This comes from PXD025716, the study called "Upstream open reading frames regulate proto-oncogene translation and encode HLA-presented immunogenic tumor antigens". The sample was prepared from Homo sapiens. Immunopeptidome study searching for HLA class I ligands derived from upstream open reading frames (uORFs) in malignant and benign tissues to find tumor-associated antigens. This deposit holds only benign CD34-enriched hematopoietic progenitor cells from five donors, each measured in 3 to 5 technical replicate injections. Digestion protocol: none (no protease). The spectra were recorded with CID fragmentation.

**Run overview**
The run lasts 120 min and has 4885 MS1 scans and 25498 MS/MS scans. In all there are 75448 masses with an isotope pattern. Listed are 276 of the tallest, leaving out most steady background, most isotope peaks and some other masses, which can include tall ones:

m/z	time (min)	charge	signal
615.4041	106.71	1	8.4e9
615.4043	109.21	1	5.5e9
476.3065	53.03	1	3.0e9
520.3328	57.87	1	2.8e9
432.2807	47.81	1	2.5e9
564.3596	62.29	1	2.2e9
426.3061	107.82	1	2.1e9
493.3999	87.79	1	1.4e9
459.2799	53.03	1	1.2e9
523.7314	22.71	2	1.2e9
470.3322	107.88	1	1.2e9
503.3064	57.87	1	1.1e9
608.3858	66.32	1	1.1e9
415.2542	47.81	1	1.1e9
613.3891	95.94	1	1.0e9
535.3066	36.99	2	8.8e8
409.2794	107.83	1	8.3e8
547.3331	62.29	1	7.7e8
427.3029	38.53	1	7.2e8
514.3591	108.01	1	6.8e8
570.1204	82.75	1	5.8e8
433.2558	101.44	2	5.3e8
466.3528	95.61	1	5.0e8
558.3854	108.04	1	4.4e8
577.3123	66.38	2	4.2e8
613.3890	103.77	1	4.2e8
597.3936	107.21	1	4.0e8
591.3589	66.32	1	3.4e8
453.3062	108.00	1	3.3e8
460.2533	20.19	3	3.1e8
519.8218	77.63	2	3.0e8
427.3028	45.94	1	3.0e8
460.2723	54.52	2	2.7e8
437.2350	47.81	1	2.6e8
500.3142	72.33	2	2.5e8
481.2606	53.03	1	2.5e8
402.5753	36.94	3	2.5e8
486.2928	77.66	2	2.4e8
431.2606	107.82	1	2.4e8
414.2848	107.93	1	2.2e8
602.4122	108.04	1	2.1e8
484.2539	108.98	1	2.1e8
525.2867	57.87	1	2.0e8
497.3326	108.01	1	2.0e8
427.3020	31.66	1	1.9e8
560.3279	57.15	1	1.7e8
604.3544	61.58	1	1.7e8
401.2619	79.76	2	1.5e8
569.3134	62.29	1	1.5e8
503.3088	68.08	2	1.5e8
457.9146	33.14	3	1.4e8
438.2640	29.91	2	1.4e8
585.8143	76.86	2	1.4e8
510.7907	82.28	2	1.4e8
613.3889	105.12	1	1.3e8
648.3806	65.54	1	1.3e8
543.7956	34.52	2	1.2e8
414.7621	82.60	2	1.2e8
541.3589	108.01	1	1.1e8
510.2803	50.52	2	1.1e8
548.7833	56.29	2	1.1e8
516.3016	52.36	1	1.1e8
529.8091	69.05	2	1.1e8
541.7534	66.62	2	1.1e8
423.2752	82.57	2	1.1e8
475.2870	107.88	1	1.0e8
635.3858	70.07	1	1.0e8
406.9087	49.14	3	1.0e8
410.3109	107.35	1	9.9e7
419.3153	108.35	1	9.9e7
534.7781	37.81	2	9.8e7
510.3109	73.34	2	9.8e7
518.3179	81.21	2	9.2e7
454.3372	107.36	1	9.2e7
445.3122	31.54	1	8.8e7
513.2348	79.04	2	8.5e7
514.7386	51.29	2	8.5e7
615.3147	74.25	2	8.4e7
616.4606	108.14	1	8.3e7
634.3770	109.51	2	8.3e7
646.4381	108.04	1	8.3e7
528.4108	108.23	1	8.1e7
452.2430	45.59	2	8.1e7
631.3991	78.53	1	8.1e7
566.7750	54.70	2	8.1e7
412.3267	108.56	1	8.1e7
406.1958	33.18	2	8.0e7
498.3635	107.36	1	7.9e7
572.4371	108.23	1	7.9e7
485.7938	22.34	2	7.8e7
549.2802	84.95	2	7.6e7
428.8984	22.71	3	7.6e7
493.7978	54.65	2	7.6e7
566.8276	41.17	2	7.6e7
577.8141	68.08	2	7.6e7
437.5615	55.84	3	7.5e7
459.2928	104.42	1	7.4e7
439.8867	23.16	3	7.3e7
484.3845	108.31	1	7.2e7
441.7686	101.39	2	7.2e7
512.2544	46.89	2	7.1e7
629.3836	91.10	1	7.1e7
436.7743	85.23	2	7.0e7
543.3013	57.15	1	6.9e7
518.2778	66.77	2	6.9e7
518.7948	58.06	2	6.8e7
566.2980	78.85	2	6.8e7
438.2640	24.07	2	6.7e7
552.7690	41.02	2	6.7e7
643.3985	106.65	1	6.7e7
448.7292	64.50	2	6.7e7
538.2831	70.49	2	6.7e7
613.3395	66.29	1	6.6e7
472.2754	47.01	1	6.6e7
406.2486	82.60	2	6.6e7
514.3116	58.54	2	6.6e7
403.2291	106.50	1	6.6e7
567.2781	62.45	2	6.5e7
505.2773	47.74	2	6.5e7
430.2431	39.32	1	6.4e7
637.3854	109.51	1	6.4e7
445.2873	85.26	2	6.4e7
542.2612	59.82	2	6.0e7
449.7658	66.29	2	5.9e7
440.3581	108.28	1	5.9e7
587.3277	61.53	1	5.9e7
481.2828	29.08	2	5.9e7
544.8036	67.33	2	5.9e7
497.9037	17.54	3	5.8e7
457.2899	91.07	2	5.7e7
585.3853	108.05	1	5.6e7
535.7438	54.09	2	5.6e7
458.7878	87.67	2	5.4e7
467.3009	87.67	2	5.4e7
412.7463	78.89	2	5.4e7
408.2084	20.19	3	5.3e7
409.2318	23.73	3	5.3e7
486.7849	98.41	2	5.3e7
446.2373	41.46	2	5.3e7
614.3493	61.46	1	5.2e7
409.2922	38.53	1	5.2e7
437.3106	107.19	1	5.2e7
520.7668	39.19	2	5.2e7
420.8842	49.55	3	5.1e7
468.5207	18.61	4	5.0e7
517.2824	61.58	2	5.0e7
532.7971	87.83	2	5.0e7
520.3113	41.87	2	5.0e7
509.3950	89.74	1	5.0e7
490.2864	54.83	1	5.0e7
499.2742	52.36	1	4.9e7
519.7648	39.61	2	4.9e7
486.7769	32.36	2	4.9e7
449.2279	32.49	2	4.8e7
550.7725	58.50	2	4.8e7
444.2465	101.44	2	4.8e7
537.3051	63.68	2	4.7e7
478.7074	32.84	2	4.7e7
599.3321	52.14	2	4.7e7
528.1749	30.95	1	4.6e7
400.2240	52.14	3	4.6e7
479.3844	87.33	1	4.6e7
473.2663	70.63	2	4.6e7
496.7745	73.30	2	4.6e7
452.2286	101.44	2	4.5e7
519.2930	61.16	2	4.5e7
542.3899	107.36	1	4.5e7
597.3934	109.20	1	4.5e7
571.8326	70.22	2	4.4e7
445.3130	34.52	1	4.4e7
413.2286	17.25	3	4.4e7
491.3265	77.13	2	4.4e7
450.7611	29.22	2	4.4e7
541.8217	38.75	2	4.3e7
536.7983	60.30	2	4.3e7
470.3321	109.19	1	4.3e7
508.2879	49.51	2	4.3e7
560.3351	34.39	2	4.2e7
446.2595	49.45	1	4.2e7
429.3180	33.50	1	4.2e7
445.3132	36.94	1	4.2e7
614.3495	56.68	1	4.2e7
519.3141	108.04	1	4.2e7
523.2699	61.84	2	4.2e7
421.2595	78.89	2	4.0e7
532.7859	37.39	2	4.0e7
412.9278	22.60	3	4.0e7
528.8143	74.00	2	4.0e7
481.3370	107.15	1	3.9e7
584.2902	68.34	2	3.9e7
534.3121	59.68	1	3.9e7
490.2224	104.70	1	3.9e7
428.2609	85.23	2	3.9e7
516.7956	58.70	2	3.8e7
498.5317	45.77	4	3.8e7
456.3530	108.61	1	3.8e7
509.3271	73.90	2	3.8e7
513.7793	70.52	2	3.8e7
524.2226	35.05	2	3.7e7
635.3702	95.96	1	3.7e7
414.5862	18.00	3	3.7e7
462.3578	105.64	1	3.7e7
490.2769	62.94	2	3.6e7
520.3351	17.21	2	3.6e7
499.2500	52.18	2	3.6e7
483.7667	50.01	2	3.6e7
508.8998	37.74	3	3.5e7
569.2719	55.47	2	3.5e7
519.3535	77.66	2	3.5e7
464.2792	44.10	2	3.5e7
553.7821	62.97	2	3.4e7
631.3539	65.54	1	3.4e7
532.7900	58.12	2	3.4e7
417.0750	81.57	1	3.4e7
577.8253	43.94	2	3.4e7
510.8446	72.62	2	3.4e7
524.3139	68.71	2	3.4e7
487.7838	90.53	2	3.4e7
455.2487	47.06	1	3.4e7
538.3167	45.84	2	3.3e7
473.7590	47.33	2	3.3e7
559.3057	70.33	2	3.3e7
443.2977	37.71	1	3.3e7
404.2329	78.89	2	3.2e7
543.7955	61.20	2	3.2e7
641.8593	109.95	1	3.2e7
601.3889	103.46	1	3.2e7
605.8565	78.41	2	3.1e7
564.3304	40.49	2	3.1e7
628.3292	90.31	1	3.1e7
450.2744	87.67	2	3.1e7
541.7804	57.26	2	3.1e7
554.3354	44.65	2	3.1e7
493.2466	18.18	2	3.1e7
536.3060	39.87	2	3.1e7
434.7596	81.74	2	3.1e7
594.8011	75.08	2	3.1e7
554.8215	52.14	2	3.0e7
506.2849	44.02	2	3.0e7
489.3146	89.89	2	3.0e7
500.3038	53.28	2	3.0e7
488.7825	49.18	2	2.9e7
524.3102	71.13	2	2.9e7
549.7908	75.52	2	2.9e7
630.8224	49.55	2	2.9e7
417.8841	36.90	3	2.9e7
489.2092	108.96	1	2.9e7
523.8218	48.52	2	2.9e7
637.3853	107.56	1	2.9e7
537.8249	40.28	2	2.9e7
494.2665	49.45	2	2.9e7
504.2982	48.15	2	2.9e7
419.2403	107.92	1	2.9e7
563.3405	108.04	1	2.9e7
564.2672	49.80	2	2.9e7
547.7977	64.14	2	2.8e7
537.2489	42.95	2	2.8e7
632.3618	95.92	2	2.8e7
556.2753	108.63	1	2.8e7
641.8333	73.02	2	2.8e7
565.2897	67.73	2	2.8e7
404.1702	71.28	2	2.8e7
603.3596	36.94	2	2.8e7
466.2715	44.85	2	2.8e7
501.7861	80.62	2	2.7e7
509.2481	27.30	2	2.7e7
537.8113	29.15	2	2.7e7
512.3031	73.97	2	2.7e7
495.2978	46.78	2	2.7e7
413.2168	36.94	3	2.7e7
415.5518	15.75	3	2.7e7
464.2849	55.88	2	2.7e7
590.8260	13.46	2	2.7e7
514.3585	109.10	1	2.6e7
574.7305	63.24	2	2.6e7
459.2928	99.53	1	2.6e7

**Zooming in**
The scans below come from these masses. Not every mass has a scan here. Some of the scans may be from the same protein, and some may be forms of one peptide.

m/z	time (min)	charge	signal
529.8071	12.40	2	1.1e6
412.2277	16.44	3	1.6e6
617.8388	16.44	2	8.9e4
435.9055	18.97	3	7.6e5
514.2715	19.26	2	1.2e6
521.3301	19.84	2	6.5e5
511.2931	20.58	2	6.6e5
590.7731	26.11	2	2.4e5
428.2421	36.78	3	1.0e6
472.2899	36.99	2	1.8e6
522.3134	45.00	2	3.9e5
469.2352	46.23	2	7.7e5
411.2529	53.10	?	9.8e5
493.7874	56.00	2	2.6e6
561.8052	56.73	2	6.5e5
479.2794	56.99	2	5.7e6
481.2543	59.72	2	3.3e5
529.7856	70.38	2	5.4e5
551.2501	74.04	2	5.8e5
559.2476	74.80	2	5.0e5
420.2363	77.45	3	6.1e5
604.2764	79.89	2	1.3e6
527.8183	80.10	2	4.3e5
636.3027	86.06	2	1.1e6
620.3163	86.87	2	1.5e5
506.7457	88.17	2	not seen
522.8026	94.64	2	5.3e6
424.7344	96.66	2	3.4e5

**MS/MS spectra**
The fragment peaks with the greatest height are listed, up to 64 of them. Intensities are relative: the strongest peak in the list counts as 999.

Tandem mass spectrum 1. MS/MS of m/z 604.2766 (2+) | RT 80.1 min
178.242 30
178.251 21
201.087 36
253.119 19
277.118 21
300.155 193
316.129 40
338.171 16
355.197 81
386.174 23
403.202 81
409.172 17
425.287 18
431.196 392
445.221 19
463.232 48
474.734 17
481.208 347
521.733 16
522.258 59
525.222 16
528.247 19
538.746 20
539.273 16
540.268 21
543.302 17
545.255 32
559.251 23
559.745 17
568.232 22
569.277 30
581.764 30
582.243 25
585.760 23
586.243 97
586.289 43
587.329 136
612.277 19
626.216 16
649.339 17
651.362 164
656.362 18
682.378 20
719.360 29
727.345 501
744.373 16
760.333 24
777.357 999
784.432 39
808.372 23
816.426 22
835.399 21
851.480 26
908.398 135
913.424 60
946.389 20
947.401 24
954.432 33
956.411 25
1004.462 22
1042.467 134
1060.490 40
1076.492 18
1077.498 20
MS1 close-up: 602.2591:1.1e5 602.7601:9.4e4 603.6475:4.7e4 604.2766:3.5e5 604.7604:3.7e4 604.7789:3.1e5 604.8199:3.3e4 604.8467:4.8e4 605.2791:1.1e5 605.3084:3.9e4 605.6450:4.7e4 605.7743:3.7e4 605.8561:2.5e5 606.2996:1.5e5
Shortlist:
  AEVMPAQWEF: 99%
Peak labels:
  777.357 y6
  727.345 b7
  431.196 b4
  481.208 y3
  300.155 b3
  908.398 y7
  1042.467 b9
  403.202 a4
  913.424 b8
  316.129 int(WE)
  201.087 b2
  760.333 y6-NH3
  277.118 y2-H2O
  612.277 int(PAQWE)
  528.247 b5

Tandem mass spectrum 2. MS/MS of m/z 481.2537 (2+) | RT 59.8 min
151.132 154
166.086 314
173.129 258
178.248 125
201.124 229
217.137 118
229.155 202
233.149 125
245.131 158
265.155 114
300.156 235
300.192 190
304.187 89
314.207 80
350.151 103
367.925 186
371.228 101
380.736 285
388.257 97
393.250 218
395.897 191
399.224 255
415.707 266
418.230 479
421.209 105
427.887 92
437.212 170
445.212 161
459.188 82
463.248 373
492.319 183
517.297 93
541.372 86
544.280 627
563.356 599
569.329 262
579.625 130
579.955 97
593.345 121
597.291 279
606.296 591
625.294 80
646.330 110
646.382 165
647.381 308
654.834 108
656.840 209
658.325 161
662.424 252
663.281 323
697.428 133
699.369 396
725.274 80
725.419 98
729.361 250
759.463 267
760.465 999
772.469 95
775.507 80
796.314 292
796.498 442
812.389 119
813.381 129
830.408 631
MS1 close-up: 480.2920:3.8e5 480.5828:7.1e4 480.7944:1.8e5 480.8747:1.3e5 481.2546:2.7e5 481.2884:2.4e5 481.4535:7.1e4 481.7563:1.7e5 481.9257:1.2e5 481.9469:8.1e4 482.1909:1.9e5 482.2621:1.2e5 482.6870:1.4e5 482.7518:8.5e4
Shortlist:
  MLAEVNATI: 99%
Peak labels:
  830.408 b8
  544.280 b5
  418.230 y4
  699.369 y7-H2O
  729.361 b7
  300.156 int(AEV)
  658.325 b6
  445.212 b4
  245.131 b2
  813.381 b8-NH3
  233.149 y2
  217.137 a2
  517.297 y5
  304.187 y3

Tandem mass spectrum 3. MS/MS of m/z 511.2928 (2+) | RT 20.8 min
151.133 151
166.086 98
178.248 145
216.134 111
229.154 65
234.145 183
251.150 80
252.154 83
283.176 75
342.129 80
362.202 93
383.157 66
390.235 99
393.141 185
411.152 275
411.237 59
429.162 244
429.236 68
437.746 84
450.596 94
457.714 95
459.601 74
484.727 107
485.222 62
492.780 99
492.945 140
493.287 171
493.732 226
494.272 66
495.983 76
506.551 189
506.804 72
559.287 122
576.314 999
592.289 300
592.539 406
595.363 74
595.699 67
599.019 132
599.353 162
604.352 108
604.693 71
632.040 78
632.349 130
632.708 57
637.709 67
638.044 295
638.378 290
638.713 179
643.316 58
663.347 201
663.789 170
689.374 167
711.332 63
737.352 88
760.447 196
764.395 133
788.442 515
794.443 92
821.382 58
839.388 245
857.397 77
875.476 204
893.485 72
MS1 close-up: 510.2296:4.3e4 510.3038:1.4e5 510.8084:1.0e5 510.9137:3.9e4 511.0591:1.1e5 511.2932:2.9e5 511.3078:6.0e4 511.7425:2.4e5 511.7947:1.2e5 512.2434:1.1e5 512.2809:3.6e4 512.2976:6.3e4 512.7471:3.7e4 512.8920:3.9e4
Shortlist:
  ARFTGVGVSK: 99%
Peak labels:
  788.442 b8
  875.476 b9
  760.447 a8
  234.145 y2
  689.374 b7
  632.349 b6
  216.134 y2-H2O
  390.235 y4
  794.443 y8
  429.236 b9-H2O 2+
Likely also present: EETSPGKQF, charge 2, m/z 511.74; its peaks: y1 166.086, y5 576.314, y6 663.347, y7 764.395, b8 857.397

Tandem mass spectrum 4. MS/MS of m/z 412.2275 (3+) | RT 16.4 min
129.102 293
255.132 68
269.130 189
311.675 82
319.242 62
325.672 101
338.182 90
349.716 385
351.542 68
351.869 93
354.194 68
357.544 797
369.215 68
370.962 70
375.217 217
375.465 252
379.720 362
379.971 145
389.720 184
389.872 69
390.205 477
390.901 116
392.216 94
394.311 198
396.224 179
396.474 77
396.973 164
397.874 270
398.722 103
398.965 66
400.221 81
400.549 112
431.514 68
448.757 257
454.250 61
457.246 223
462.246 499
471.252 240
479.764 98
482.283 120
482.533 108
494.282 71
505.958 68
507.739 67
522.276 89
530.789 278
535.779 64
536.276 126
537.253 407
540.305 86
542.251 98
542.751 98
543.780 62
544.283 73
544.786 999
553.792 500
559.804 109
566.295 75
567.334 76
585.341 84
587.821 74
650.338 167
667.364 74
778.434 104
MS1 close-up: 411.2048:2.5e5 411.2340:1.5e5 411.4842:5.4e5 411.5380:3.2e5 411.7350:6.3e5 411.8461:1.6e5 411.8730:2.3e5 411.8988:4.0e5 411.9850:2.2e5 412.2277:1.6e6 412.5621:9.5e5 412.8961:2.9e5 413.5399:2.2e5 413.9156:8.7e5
Shortlist:
  HRNELKYFK: 99%
Peak labels:
  544.786 b8 2+
  462.246 b7-H2O 2+
  537.253 b4
  349.716 y5 2+
  129.102 y1-H2O
  471.252 b7 2+
  457.246 y3
  269.130 b4 2+
  389.720 b6 2+
  650.338 b5
  536.276 b8-NH3 2+
  778.434 b6
  325.672 b5 2+
  540.305 y8-H2O 2+
  585.341 y4
  567.334 y4-H2O
  535.779 b8-H2O 2+

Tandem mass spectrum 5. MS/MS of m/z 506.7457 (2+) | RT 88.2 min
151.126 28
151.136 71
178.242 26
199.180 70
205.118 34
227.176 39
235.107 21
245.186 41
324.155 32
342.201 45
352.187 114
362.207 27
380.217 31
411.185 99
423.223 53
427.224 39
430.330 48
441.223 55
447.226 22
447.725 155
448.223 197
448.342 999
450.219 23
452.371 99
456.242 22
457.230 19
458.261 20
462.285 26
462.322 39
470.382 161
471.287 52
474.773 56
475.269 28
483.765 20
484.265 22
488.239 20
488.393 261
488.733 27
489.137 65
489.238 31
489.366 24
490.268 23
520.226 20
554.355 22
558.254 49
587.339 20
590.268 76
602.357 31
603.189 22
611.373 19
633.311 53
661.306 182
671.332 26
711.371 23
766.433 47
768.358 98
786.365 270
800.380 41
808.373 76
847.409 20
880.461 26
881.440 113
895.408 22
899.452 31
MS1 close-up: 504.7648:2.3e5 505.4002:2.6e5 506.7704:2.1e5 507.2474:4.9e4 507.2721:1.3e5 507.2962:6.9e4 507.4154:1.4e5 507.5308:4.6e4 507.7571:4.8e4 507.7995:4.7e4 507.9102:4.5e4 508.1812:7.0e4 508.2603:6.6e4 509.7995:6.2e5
Shortlist:
  MVMDLAFSV: 90%
Peak labels:
  661.306 b6
  352.187 y3
  881.440 y8
  590.268 b5
  808.373 b7
  423.223 y4
  633.311 a6
  205.118 y2
  895.408 b8

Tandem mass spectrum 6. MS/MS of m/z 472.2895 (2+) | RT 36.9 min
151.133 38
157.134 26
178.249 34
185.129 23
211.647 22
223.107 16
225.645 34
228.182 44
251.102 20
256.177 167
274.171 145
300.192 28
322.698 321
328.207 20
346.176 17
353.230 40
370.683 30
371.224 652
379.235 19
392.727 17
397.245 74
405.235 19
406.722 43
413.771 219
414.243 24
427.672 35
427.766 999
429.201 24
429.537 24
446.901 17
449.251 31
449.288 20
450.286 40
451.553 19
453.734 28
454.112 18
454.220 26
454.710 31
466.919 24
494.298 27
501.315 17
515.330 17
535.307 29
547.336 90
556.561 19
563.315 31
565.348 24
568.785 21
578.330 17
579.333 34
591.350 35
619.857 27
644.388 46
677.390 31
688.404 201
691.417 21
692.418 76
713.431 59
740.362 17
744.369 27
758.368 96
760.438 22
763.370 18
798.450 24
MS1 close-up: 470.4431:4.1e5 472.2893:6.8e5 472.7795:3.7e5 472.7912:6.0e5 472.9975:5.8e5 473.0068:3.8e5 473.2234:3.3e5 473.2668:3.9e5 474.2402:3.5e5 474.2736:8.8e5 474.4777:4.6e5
Shortlist:
  RVPPPPPIA: 99%
Peak labels:
  427.766 b8 2+
  371.224 b7 2+
  322.698 b6 2+
  688.404 y7
  256.177 b2
  274.171 b5 2+
  547.336 b5
  397.245 y4
  644.388 b6
  228.182 a2
  450.286 b4
  353.230 b3
  591.350 y6
  225.645 b4 2+
  300.192 y3
  494.298 y5
  185.129 y2-H2O
  379.235 y4-H2O

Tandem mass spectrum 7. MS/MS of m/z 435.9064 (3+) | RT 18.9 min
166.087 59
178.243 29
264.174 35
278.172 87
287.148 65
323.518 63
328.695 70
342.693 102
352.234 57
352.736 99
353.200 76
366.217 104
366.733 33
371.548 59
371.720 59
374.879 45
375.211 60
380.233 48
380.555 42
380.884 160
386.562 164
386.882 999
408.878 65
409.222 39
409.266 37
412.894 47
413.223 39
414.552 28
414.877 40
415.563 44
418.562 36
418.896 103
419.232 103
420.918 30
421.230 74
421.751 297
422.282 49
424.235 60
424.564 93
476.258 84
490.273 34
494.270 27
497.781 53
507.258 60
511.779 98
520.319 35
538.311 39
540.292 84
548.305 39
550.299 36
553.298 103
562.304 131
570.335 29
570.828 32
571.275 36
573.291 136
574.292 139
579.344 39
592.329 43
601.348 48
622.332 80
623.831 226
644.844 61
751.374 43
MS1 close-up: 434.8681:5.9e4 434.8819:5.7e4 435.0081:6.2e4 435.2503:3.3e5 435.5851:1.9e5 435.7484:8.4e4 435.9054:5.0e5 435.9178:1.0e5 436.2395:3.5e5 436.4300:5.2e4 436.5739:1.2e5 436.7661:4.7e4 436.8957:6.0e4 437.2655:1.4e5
Shortlist:
  RRLEEQRATF: 90%
Peak labels:
  562.304 b9-NH3 2+
  342.693 b5 2+
  511.779 b8-NH3 2+
  278.172 b4 2+
  476.258 y4-H2O
  622.332 y5
  166.087 y1
  751.374 y6
  538.311 b4-NH3
  409.266 b3-NH3
  494.270 y4

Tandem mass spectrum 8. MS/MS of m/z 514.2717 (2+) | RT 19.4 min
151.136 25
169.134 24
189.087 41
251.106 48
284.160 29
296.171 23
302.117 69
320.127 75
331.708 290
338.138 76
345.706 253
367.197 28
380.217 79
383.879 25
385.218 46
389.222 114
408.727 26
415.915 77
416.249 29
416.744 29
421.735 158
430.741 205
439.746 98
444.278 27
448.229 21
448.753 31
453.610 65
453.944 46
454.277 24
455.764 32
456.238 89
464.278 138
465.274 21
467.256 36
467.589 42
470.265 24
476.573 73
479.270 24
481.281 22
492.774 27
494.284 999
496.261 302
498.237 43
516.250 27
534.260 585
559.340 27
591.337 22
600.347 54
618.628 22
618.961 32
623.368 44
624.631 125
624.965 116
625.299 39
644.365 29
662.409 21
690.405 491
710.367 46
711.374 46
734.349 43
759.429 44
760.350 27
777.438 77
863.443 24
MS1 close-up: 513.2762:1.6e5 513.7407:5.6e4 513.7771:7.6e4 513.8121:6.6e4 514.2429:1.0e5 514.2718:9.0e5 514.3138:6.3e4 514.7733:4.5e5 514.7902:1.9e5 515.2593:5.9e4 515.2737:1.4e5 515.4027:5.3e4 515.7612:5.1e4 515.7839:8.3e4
Shortlist:
  SRIHPVSTM: 99%
Peak labels:
  494.284 b4
  534.260 y5
  690.405 b6
  345.706 b6 2+
  430.741 b8-H2O 2+
  389.222 b7 2+
  439.746 b8 2+
  380.217 b7-H2O 2+
  777.438 b7
  338.138 y3
  320.127 y3-H2O
  251.106 y2
  759.429 b7-H2O
  189.087 int(ST)
  284.160 int(PVS)
  516.250 y5-H2O
  296.171 b5 2+
  591.337 b5
  662.409 a6

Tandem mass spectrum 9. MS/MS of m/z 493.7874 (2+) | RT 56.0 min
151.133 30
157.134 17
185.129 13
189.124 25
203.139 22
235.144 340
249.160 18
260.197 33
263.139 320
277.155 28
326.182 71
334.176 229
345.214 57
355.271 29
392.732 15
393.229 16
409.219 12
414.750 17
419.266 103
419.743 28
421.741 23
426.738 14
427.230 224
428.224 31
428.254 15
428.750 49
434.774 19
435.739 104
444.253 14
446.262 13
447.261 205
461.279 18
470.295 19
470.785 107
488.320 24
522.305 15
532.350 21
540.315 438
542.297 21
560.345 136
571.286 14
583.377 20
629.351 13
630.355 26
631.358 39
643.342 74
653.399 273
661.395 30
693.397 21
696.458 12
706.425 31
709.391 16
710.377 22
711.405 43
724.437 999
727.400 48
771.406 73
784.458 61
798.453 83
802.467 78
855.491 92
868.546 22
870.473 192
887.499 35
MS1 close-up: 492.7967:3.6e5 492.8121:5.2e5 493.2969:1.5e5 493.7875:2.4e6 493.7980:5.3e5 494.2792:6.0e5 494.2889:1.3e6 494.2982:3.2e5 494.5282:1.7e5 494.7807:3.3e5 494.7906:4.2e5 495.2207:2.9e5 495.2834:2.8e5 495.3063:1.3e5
Shortlist:
  VYAILTHGI: 99%
Peak labels:
  724.437 y7
  540.315 y5
  235.144 a2
  263.139 b2
  653.399 y6
  334.176 b3
  427.230 y4
  447.261 b4
  560.345 b5
  419.266 a4
  798.453 b7
  326.182 y3
  887.499 y8
  706.425 y7-H2O
  661.395 b6
  189.124 y2
  532.350 a5
  461.279 int(YAIL)
  157.134 int(AI-CO)
  522.305 y5-H2O
  444.253 y8 2+
  185.129 int(AI)
  409.219 y4-H2O

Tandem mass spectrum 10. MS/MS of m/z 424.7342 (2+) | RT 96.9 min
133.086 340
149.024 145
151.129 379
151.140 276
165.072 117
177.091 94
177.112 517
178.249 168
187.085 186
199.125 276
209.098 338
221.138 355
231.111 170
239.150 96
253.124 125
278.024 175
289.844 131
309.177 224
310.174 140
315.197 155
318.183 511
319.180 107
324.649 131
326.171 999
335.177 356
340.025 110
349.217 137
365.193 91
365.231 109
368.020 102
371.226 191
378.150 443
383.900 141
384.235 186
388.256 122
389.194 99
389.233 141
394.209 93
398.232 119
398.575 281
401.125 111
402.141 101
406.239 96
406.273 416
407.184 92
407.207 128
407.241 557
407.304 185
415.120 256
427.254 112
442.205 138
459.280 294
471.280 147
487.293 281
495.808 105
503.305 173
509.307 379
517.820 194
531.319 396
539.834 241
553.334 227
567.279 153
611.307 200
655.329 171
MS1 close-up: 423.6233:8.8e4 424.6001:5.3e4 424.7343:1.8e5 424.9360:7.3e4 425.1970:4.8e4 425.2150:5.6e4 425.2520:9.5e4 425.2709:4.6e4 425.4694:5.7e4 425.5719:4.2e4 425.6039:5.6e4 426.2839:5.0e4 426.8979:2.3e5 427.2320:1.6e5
Shortlist: none found

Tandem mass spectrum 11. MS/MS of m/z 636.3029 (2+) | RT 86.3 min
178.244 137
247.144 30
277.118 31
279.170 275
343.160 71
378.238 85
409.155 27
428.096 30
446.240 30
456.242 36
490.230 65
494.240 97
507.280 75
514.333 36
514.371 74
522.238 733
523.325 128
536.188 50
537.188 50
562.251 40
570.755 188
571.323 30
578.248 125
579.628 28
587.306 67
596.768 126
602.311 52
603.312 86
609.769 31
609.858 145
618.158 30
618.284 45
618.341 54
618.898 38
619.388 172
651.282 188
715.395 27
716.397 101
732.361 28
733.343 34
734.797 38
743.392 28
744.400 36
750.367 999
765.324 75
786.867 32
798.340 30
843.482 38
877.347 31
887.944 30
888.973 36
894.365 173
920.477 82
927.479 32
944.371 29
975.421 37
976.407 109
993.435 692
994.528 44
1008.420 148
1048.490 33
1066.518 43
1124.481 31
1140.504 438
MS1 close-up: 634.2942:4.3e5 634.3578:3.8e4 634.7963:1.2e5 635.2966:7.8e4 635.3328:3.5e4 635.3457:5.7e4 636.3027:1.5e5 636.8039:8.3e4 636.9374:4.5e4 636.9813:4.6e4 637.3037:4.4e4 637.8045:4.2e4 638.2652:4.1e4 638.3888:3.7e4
Shortlist:
  GMYGIENEVFL: 99%
Peak labels:
  750.367 y6
  522.238 b5
  993.435 b9
  1140.504 b10
  279.170 y2
  651.282 b6
  894.365 b8
  976.407 b9-NH3
  494.240 a5
  603.312 y5-H2O
  378.238 y3
  920.477 y8
  765.324 b7
  507.280 y4
  343.160 int(NEV)
  490.230 int(NEVF)
  1066.518 y9-NH3
  975.421 b9-H2O
  733.343 y6-NH3
  877.347 b8-NH3
  247.144 int(VF)
  732.361 y6-H2O
  409.155 b4

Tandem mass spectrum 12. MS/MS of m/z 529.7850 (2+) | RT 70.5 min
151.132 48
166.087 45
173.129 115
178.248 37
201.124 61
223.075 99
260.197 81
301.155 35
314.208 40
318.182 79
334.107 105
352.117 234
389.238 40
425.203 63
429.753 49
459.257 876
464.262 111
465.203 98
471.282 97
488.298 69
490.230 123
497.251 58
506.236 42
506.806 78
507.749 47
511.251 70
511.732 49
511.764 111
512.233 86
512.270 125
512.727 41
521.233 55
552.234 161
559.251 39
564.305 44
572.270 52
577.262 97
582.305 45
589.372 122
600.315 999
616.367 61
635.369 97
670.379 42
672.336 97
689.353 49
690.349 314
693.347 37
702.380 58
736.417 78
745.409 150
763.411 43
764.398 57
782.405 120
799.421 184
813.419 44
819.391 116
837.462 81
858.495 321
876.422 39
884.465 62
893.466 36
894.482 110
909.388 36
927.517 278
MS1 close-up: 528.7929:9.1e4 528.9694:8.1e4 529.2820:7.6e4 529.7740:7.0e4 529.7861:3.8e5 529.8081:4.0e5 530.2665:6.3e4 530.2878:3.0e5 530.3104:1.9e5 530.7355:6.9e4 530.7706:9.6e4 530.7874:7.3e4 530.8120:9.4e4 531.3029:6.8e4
Shortlist:
  AVWSGVNVAGV: 90%
Peak labels:
  600.315 b6
  459.257 y5
  884.465 b9
  702.380 y8
  582.305 b6-H2O
  813.419 b8

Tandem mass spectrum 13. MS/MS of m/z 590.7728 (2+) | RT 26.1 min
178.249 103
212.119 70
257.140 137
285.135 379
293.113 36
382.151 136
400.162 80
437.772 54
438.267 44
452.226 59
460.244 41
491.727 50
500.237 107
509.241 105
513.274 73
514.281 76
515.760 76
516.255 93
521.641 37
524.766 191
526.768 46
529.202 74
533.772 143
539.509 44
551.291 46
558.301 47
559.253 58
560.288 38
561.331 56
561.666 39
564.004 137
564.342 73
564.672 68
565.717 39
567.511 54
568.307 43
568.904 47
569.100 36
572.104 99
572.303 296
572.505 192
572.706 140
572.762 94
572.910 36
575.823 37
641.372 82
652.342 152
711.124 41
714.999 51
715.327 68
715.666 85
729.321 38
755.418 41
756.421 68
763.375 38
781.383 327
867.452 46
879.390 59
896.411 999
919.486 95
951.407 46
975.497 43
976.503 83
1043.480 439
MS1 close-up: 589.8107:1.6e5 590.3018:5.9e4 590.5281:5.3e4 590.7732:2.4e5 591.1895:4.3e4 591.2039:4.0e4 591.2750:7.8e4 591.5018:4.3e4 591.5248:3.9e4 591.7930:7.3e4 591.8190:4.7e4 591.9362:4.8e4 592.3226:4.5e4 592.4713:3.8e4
Shortlist:
  HFDETVNRY: 99%
Peak labels:
  896.411 y7
  1043.480 y8
  285.135 b2
  781.383 y6
  652.342 y5
  257.140 a2
  382.151 b3-H2O
  500.237 b8 2+
  400.162 b3
  529.202 b4
  879.390 y7-NH3
  452.226 y3
  491.727 b8-NH3 2+
  551.291 y4
  763.375 y6-H2O
  729.321 b6

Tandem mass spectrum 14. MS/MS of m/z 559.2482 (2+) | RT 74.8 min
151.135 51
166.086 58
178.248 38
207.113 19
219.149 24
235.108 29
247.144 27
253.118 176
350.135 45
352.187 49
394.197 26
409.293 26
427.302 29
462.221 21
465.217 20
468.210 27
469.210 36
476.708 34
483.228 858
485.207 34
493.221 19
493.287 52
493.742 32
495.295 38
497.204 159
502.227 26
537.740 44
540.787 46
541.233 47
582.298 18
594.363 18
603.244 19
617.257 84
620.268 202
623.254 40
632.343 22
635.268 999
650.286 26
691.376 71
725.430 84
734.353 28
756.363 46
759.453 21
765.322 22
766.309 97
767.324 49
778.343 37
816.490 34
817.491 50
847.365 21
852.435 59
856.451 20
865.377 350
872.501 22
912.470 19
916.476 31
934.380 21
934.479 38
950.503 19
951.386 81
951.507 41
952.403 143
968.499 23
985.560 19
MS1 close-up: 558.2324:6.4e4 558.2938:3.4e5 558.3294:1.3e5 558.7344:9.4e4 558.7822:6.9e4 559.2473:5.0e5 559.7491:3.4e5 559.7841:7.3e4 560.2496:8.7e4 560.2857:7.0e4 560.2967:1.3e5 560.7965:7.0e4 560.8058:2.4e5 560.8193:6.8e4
Shortlist:
  EEYGGVMVSF: 99%
Peak labels:
  635.268 b6
  483.228 y4
  865.377 b8
  253.118 y2
  952.403 b9
  766.309 b7
  617.257 b6-H2O
  166.086 y1
  352.187 y3
  350.135 int(EYG)
  235.108 y2-H2O
  847.365 b8-H2O
  465.217 y4-H2O
  582.298 y5

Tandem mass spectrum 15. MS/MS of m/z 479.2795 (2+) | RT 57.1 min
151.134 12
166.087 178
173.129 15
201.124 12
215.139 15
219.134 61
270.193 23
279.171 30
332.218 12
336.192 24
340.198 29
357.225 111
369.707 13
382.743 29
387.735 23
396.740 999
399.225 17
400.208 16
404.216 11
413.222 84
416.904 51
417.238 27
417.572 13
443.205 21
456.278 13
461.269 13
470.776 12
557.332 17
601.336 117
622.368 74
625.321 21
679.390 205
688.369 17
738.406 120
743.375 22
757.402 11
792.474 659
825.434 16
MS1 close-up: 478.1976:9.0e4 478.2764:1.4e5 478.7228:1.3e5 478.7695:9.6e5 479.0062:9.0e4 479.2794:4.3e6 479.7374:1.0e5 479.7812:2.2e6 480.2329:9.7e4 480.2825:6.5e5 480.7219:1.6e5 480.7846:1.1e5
Shortlist:
  RLSPPAGLF: 99%
Peak labels:
  396.740 b8 2+
  792.474 b8
  679.390 b7
  166.087 y1
  601.336 y6
  357.225 b3
  622.368 b6
  279.171 y2
  340.198 b7 2+
  336.192 y3
  270.193 b2
  387.735 b8-H2O 2+
  688.369 y7
  173.129 int(LS-CO)
  201.124 int(LS)

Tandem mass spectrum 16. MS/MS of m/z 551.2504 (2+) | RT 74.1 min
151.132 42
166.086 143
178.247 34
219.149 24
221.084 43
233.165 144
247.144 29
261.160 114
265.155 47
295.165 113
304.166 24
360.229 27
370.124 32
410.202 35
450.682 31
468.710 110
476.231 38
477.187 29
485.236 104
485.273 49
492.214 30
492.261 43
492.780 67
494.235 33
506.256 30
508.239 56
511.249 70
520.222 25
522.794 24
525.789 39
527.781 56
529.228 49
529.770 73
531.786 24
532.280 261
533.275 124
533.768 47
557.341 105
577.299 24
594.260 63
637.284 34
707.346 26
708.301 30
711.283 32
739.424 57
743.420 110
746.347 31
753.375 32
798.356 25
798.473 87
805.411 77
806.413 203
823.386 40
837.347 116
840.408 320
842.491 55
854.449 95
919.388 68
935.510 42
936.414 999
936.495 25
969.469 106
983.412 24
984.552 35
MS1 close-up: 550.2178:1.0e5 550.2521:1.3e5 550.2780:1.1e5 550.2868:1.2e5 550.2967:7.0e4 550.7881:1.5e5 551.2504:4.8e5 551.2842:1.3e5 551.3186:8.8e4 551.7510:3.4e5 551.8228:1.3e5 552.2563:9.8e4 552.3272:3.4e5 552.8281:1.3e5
Shortlist:
  MYGIENEVF: 99%
Peak labels:
  936.414 b8
  166.086 y1
  837.347 b7
  919.388 b8-NH3
  594.260 b5
  508.239 y4
  265.155 y2
  637.284 y5
  708.301 b6
  247.144 y2-H2O

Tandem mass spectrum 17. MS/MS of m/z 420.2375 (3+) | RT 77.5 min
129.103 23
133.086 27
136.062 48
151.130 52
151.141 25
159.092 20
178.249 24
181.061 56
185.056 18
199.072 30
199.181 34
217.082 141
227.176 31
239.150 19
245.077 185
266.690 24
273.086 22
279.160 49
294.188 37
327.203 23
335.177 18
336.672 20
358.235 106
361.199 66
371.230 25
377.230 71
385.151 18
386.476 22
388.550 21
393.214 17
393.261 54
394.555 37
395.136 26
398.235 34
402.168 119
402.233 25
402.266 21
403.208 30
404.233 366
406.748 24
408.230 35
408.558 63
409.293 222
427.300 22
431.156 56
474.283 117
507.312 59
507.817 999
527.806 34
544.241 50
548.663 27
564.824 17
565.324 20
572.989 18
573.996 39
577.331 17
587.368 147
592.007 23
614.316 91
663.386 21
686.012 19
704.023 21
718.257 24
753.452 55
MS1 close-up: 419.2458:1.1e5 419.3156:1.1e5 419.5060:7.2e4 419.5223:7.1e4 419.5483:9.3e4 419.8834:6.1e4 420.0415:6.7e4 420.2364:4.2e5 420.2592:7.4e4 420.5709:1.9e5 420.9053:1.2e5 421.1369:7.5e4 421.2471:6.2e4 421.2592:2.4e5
Shortlist:
  DEWIKILRW: 99%
Peak labels:
  507.817 y7 2+
  245.077 b2
  587.368 y4
  217.082 a2
  474.283 y3
  358.235 y5 2+
  361.199 y2
  431.156 b3
  544.241 b4
  294.188 y4 2+
  199.181 int(IL-CO)
  527.806 b8 2+
  227.176 int(IL)
  336.672 b5 2+
  159.092 imm(W)
  393.214 b6 2+

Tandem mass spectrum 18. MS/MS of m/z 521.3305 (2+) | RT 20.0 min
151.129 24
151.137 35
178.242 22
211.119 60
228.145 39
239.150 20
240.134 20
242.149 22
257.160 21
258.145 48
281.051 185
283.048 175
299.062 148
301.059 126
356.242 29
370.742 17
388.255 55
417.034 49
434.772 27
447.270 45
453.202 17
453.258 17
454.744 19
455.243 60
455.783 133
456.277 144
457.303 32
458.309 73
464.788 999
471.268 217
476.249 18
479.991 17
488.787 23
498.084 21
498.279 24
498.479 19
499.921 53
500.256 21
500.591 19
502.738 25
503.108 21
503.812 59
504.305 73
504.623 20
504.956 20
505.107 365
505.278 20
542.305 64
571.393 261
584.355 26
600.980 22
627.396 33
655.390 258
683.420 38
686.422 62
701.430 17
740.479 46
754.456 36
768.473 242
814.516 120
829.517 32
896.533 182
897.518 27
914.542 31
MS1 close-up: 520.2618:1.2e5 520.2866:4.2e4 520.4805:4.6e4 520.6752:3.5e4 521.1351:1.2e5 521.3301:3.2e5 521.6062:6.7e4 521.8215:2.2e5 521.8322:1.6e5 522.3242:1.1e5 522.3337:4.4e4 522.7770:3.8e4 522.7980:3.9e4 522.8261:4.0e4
Shortlist:
  ARKDIVARL: 99%
Peak labels:
  571.393 y5
  471.268 b4
  455.783 b8 2+
  814.516 y7
  458.309 y4
  686.422 y6
  211.119 b2-NH3
  447.270 b8-NH3 2+
  228.145 b2
  683.420 b6
  754.456 b7
  356.242 b3
  584.355 b5
  453.258 b4-H2O
Likely also present: GRSQLILQK, charge 2, m/z 521.82; its peaks: y3 388.255, b5 542.305, b6 655.390, b7 768.473, y7 829.517, b8 896.533

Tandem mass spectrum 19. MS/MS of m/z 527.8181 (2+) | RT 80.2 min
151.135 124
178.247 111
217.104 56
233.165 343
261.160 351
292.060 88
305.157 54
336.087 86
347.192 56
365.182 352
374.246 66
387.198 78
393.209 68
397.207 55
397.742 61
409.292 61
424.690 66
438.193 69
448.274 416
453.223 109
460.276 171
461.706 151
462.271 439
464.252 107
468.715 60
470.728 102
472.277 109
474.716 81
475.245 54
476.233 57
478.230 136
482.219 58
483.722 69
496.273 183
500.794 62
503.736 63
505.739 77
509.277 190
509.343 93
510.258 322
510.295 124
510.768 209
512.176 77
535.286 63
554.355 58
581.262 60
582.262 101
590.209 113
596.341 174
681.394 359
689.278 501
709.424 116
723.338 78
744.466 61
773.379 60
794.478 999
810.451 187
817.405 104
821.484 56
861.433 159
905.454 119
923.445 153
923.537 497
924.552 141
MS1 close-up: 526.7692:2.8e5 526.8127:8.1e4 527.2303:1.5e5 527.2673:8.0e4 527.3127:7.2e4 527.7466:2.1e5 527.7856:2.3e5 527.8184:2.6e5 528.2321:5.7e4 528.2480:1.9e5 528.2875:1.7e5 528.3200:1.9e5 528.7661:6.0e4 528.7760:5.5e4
Shortlist:
  FLLGEHLLL: 99%
Peak labels:
  794.478 y7
  923.537 b8
  462.271 b8 2+
  681.394 y6
  261.160 b2
  233.165 a2
  810.451 b7
  374.246 b3
  397.742 y7 2+

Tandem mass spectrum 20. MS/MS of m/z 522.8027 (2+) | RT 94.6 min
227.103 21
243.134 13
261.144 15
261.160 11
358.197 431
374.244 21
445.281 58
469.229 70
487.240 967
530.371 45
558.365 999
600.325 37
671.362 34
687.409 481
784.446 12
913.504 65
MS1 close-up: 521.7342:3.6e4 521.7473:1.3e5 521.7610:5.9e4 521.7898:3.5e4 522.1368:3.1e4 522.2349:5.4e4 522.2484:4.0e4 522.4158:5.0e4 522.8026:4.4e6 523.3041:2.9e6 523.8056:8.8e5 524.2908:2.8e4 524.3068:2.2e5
Shortlist:
  FLLALEPEL: 99%
Peak labels:
  558.365 b5
  487.240 y4
  687.409 b6
  358.197 y3
  469.229 y4-H2O
  913.504 b8
  445.281 b4
  530.371 a5
  600.325 y5
  671.362 y6
  374.244 b3
  227.103 int(EP)
  261.144 y2
  243.134 y2-H2O
  261.160 b2

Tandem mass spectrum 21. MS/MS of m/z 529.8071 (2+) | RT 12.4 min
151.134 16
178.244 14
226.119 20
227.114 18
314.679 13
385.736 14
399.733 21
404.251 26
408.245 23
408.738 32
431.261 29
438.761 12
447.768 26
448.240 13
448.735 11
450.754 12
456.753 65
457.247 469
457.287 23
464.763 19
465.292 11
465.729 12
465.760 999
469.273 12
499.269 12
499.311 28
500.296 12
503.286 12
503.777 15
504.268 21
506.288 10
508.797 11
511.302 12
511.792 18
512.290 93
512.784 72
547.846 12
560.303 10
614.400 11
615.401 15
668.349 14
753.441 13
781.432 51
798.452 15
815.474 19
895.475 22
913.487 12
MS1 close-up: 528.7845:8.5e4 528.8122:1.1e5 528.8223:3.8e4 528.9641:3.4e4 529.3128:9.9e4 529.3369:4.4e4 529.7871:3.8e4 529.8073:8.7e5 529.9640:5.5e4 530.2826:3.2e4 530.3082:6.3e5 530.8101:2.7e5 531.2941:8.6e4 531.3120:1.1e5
Shortlist:
  SRVREGINK: 90%
Peak labels:
  456.753 b8 2+
  781.432 b7-NH3
  431.261 y4
  499.311 b4
  895.475 b8-NH3
  399.733 b7 2+
  815.474 y7
  227.114 b2-NH3
  798.452 b7
  668.349 b6-NH3
  314.679 b5 2+
  448.240 b8-NH3 2+
  560.303 y5

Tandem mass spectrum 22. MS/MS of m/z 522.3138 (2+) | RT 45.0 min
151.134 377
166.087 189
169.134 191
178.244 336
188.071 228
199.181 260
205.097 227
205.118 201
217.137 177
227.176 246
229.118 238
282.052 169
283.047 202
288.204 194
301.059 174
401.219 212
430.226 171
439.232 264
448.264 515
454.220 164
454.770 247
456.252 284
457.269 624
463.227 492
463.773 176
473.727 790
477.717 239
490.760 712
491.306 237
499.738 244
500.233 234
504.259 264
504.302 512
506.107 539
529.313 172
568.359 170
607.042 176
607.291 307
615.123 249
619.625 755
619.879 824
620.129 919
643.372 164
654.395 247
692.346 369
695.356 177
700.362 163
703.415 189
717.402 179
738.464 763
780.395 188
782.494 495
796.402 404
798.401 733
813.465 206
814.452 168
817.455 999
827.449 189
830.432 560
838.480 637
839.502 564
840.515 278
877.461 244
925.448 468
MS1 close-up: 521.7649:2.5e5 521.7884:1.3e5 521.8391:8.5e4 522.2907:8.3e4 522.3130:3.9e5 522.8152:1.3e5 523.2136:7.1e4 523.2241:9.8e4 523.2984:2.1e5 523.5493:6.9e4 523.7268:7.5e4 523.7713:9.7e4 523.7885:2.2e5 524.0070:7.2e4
Shortlist:
  ILNARGLTSV: 99%
Peak labels:
  817.455 y8
  738.464 b7
  839.502 b8
  199.181 a2
  454.770 b9-H2O 2+
  227.176 b2
  205.118 y2
  703.415 y7
  463.773 b9 2+
  568.359 b5
Likely also present: LMVDHVTEV, charge 2, m/z 521.77; its peaks: b6 695.356, b7 796.402, y7 798.401, b8 925.448

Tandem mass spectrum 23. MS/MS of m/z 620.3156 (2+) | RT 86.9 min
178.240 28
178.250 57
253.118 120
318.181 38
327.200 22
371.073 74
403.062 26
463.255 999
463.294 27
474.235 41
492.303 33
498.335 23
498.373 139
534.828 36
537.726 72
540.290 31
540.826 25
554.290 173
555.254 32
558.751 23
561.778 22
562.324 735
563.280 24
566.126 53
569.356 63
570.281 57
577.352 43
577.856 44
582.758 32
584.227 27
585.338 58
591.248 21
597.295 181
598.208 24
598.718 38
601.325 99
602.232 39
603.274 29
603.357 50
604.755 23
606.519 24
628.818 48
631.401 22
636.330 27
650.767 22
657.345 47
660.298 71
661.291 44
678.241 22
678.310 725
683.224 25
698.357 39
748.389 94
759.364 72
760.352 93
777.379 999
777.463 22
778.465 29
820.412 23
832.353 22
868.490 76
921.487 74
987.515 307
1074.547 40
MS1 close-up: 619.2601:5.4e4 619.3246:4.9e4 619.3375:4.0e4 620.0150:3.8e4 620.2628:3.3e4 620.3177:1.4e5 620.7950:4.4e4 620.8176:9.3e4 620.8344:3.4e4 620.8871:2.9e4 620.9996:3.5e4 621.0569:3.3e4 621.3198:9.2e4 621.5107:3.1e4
Shortlist:
  NYTIGEVPISF: 99%
Peak labels:
  463.255 y4
  777.379 b7
  562.324 y5
  678.310 b6
  987.515 b9
  253.118 y2
  748.389 y7
  760.352 b7-NH3
  759.364 b7-H2O
  660.298 b6-H2O
  474.235 b4-H2O
  1074.547 b10

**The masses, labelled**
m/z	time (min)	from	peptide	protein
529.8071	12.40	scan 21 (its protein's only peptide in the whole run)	SRVREGINK	RGS19 (rests on one peptide)
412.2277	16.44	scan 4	HRNELKYFK	DAPP1
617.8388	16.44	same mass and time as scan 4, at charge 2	HRNELKYFK	DAPP1
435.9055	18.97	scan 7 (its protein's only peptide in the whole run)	RRLEEQRATF	GPSM3 (rests on one peptide)
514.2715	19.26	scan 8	SRIHPVSTM	LDHB
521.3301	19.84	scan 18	ARKDIVARL	HDLBP
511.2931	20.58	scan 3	ARFTGVGVSK	TLK2
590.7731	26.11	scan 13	HFDETVNRY	RPN1
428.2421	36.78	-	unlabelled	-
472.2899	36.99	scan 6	RVPPPPPIA	HNRNPC (or a close relative)
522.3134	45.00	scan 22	ILNARGLTSV	LDHB
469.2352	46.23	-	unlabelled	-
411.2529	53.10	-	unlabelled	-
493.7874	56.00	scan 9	VYAILTHGI	PRPS1 (or a close relative)
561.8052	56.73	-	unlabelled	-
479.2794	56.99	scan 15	RLSPPAGLF	STAT5A
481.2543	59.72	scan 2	MLAEVNATI	STAT5A (or a close relative)
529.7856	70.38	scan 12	AVWSGVNVAGV	LDHB
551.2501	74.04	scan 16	MYGIENEVF	LDHB
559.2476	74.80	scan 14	EEYGGVMVSF	HDLBP
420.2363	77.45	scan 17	DEWIKILRW	DAPP1
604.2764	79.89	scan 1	AEVMPAQWEF	GLUL
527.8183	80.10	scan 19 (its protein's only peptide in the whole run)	FLLGEHLLL	VWA8 (rests on one peptide)
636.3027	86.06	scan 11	GMYGIENEVFL	LDHB
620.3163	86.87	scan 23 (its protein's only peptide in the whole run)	NYTIGEVPISF	DPM1 (rests on one peptide)
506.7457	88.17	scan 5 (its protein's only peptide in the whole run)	MVMDLAFSV	WDR75 (rests on one peptide)
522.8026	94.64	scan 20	FLLALEPEL	RPN1
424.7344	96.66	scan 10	unlabelled	-

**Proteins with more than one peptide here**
- Scans 2 and 15: 2 peptides of Signal transducer and activator of transcription 5A (STAT5A, P42229). These scans cover residues 312-320 and 778-786 of its 794 residues. 1 of the peptides could also come from a close relative.
- Scans 4 and 17: 2 peptides of Dual adapter for phosphotyrosine and 3-phosphotyrosine and 3-phosphoinositide (DAPP1, Q9UN19). These scans cover residues 189-197 and 248-256 of its 280 residues.
- Scans 8, 11, 12, 16 and 22: 5 peptides of L-lactate dehydrogenase B chain (LDHB, P07195). These scans cover residues 200-210, 269-277, 280-290 and 295-304 of its 334 residues.
- Scans 13 and 20: 2 peptides of Dolichyl-diphosphooligosaccharide--protein glycosyltransferase subunit 1 (RPN1, P04843). These scans cover residues 69-77 and 495-503 of its 607 residues.
- Scans 14 and 18: 2 peptides of Vigilin (HDLBP, Q00341). These scans cover residues 139-147 and 828-837 of its 1268 residues.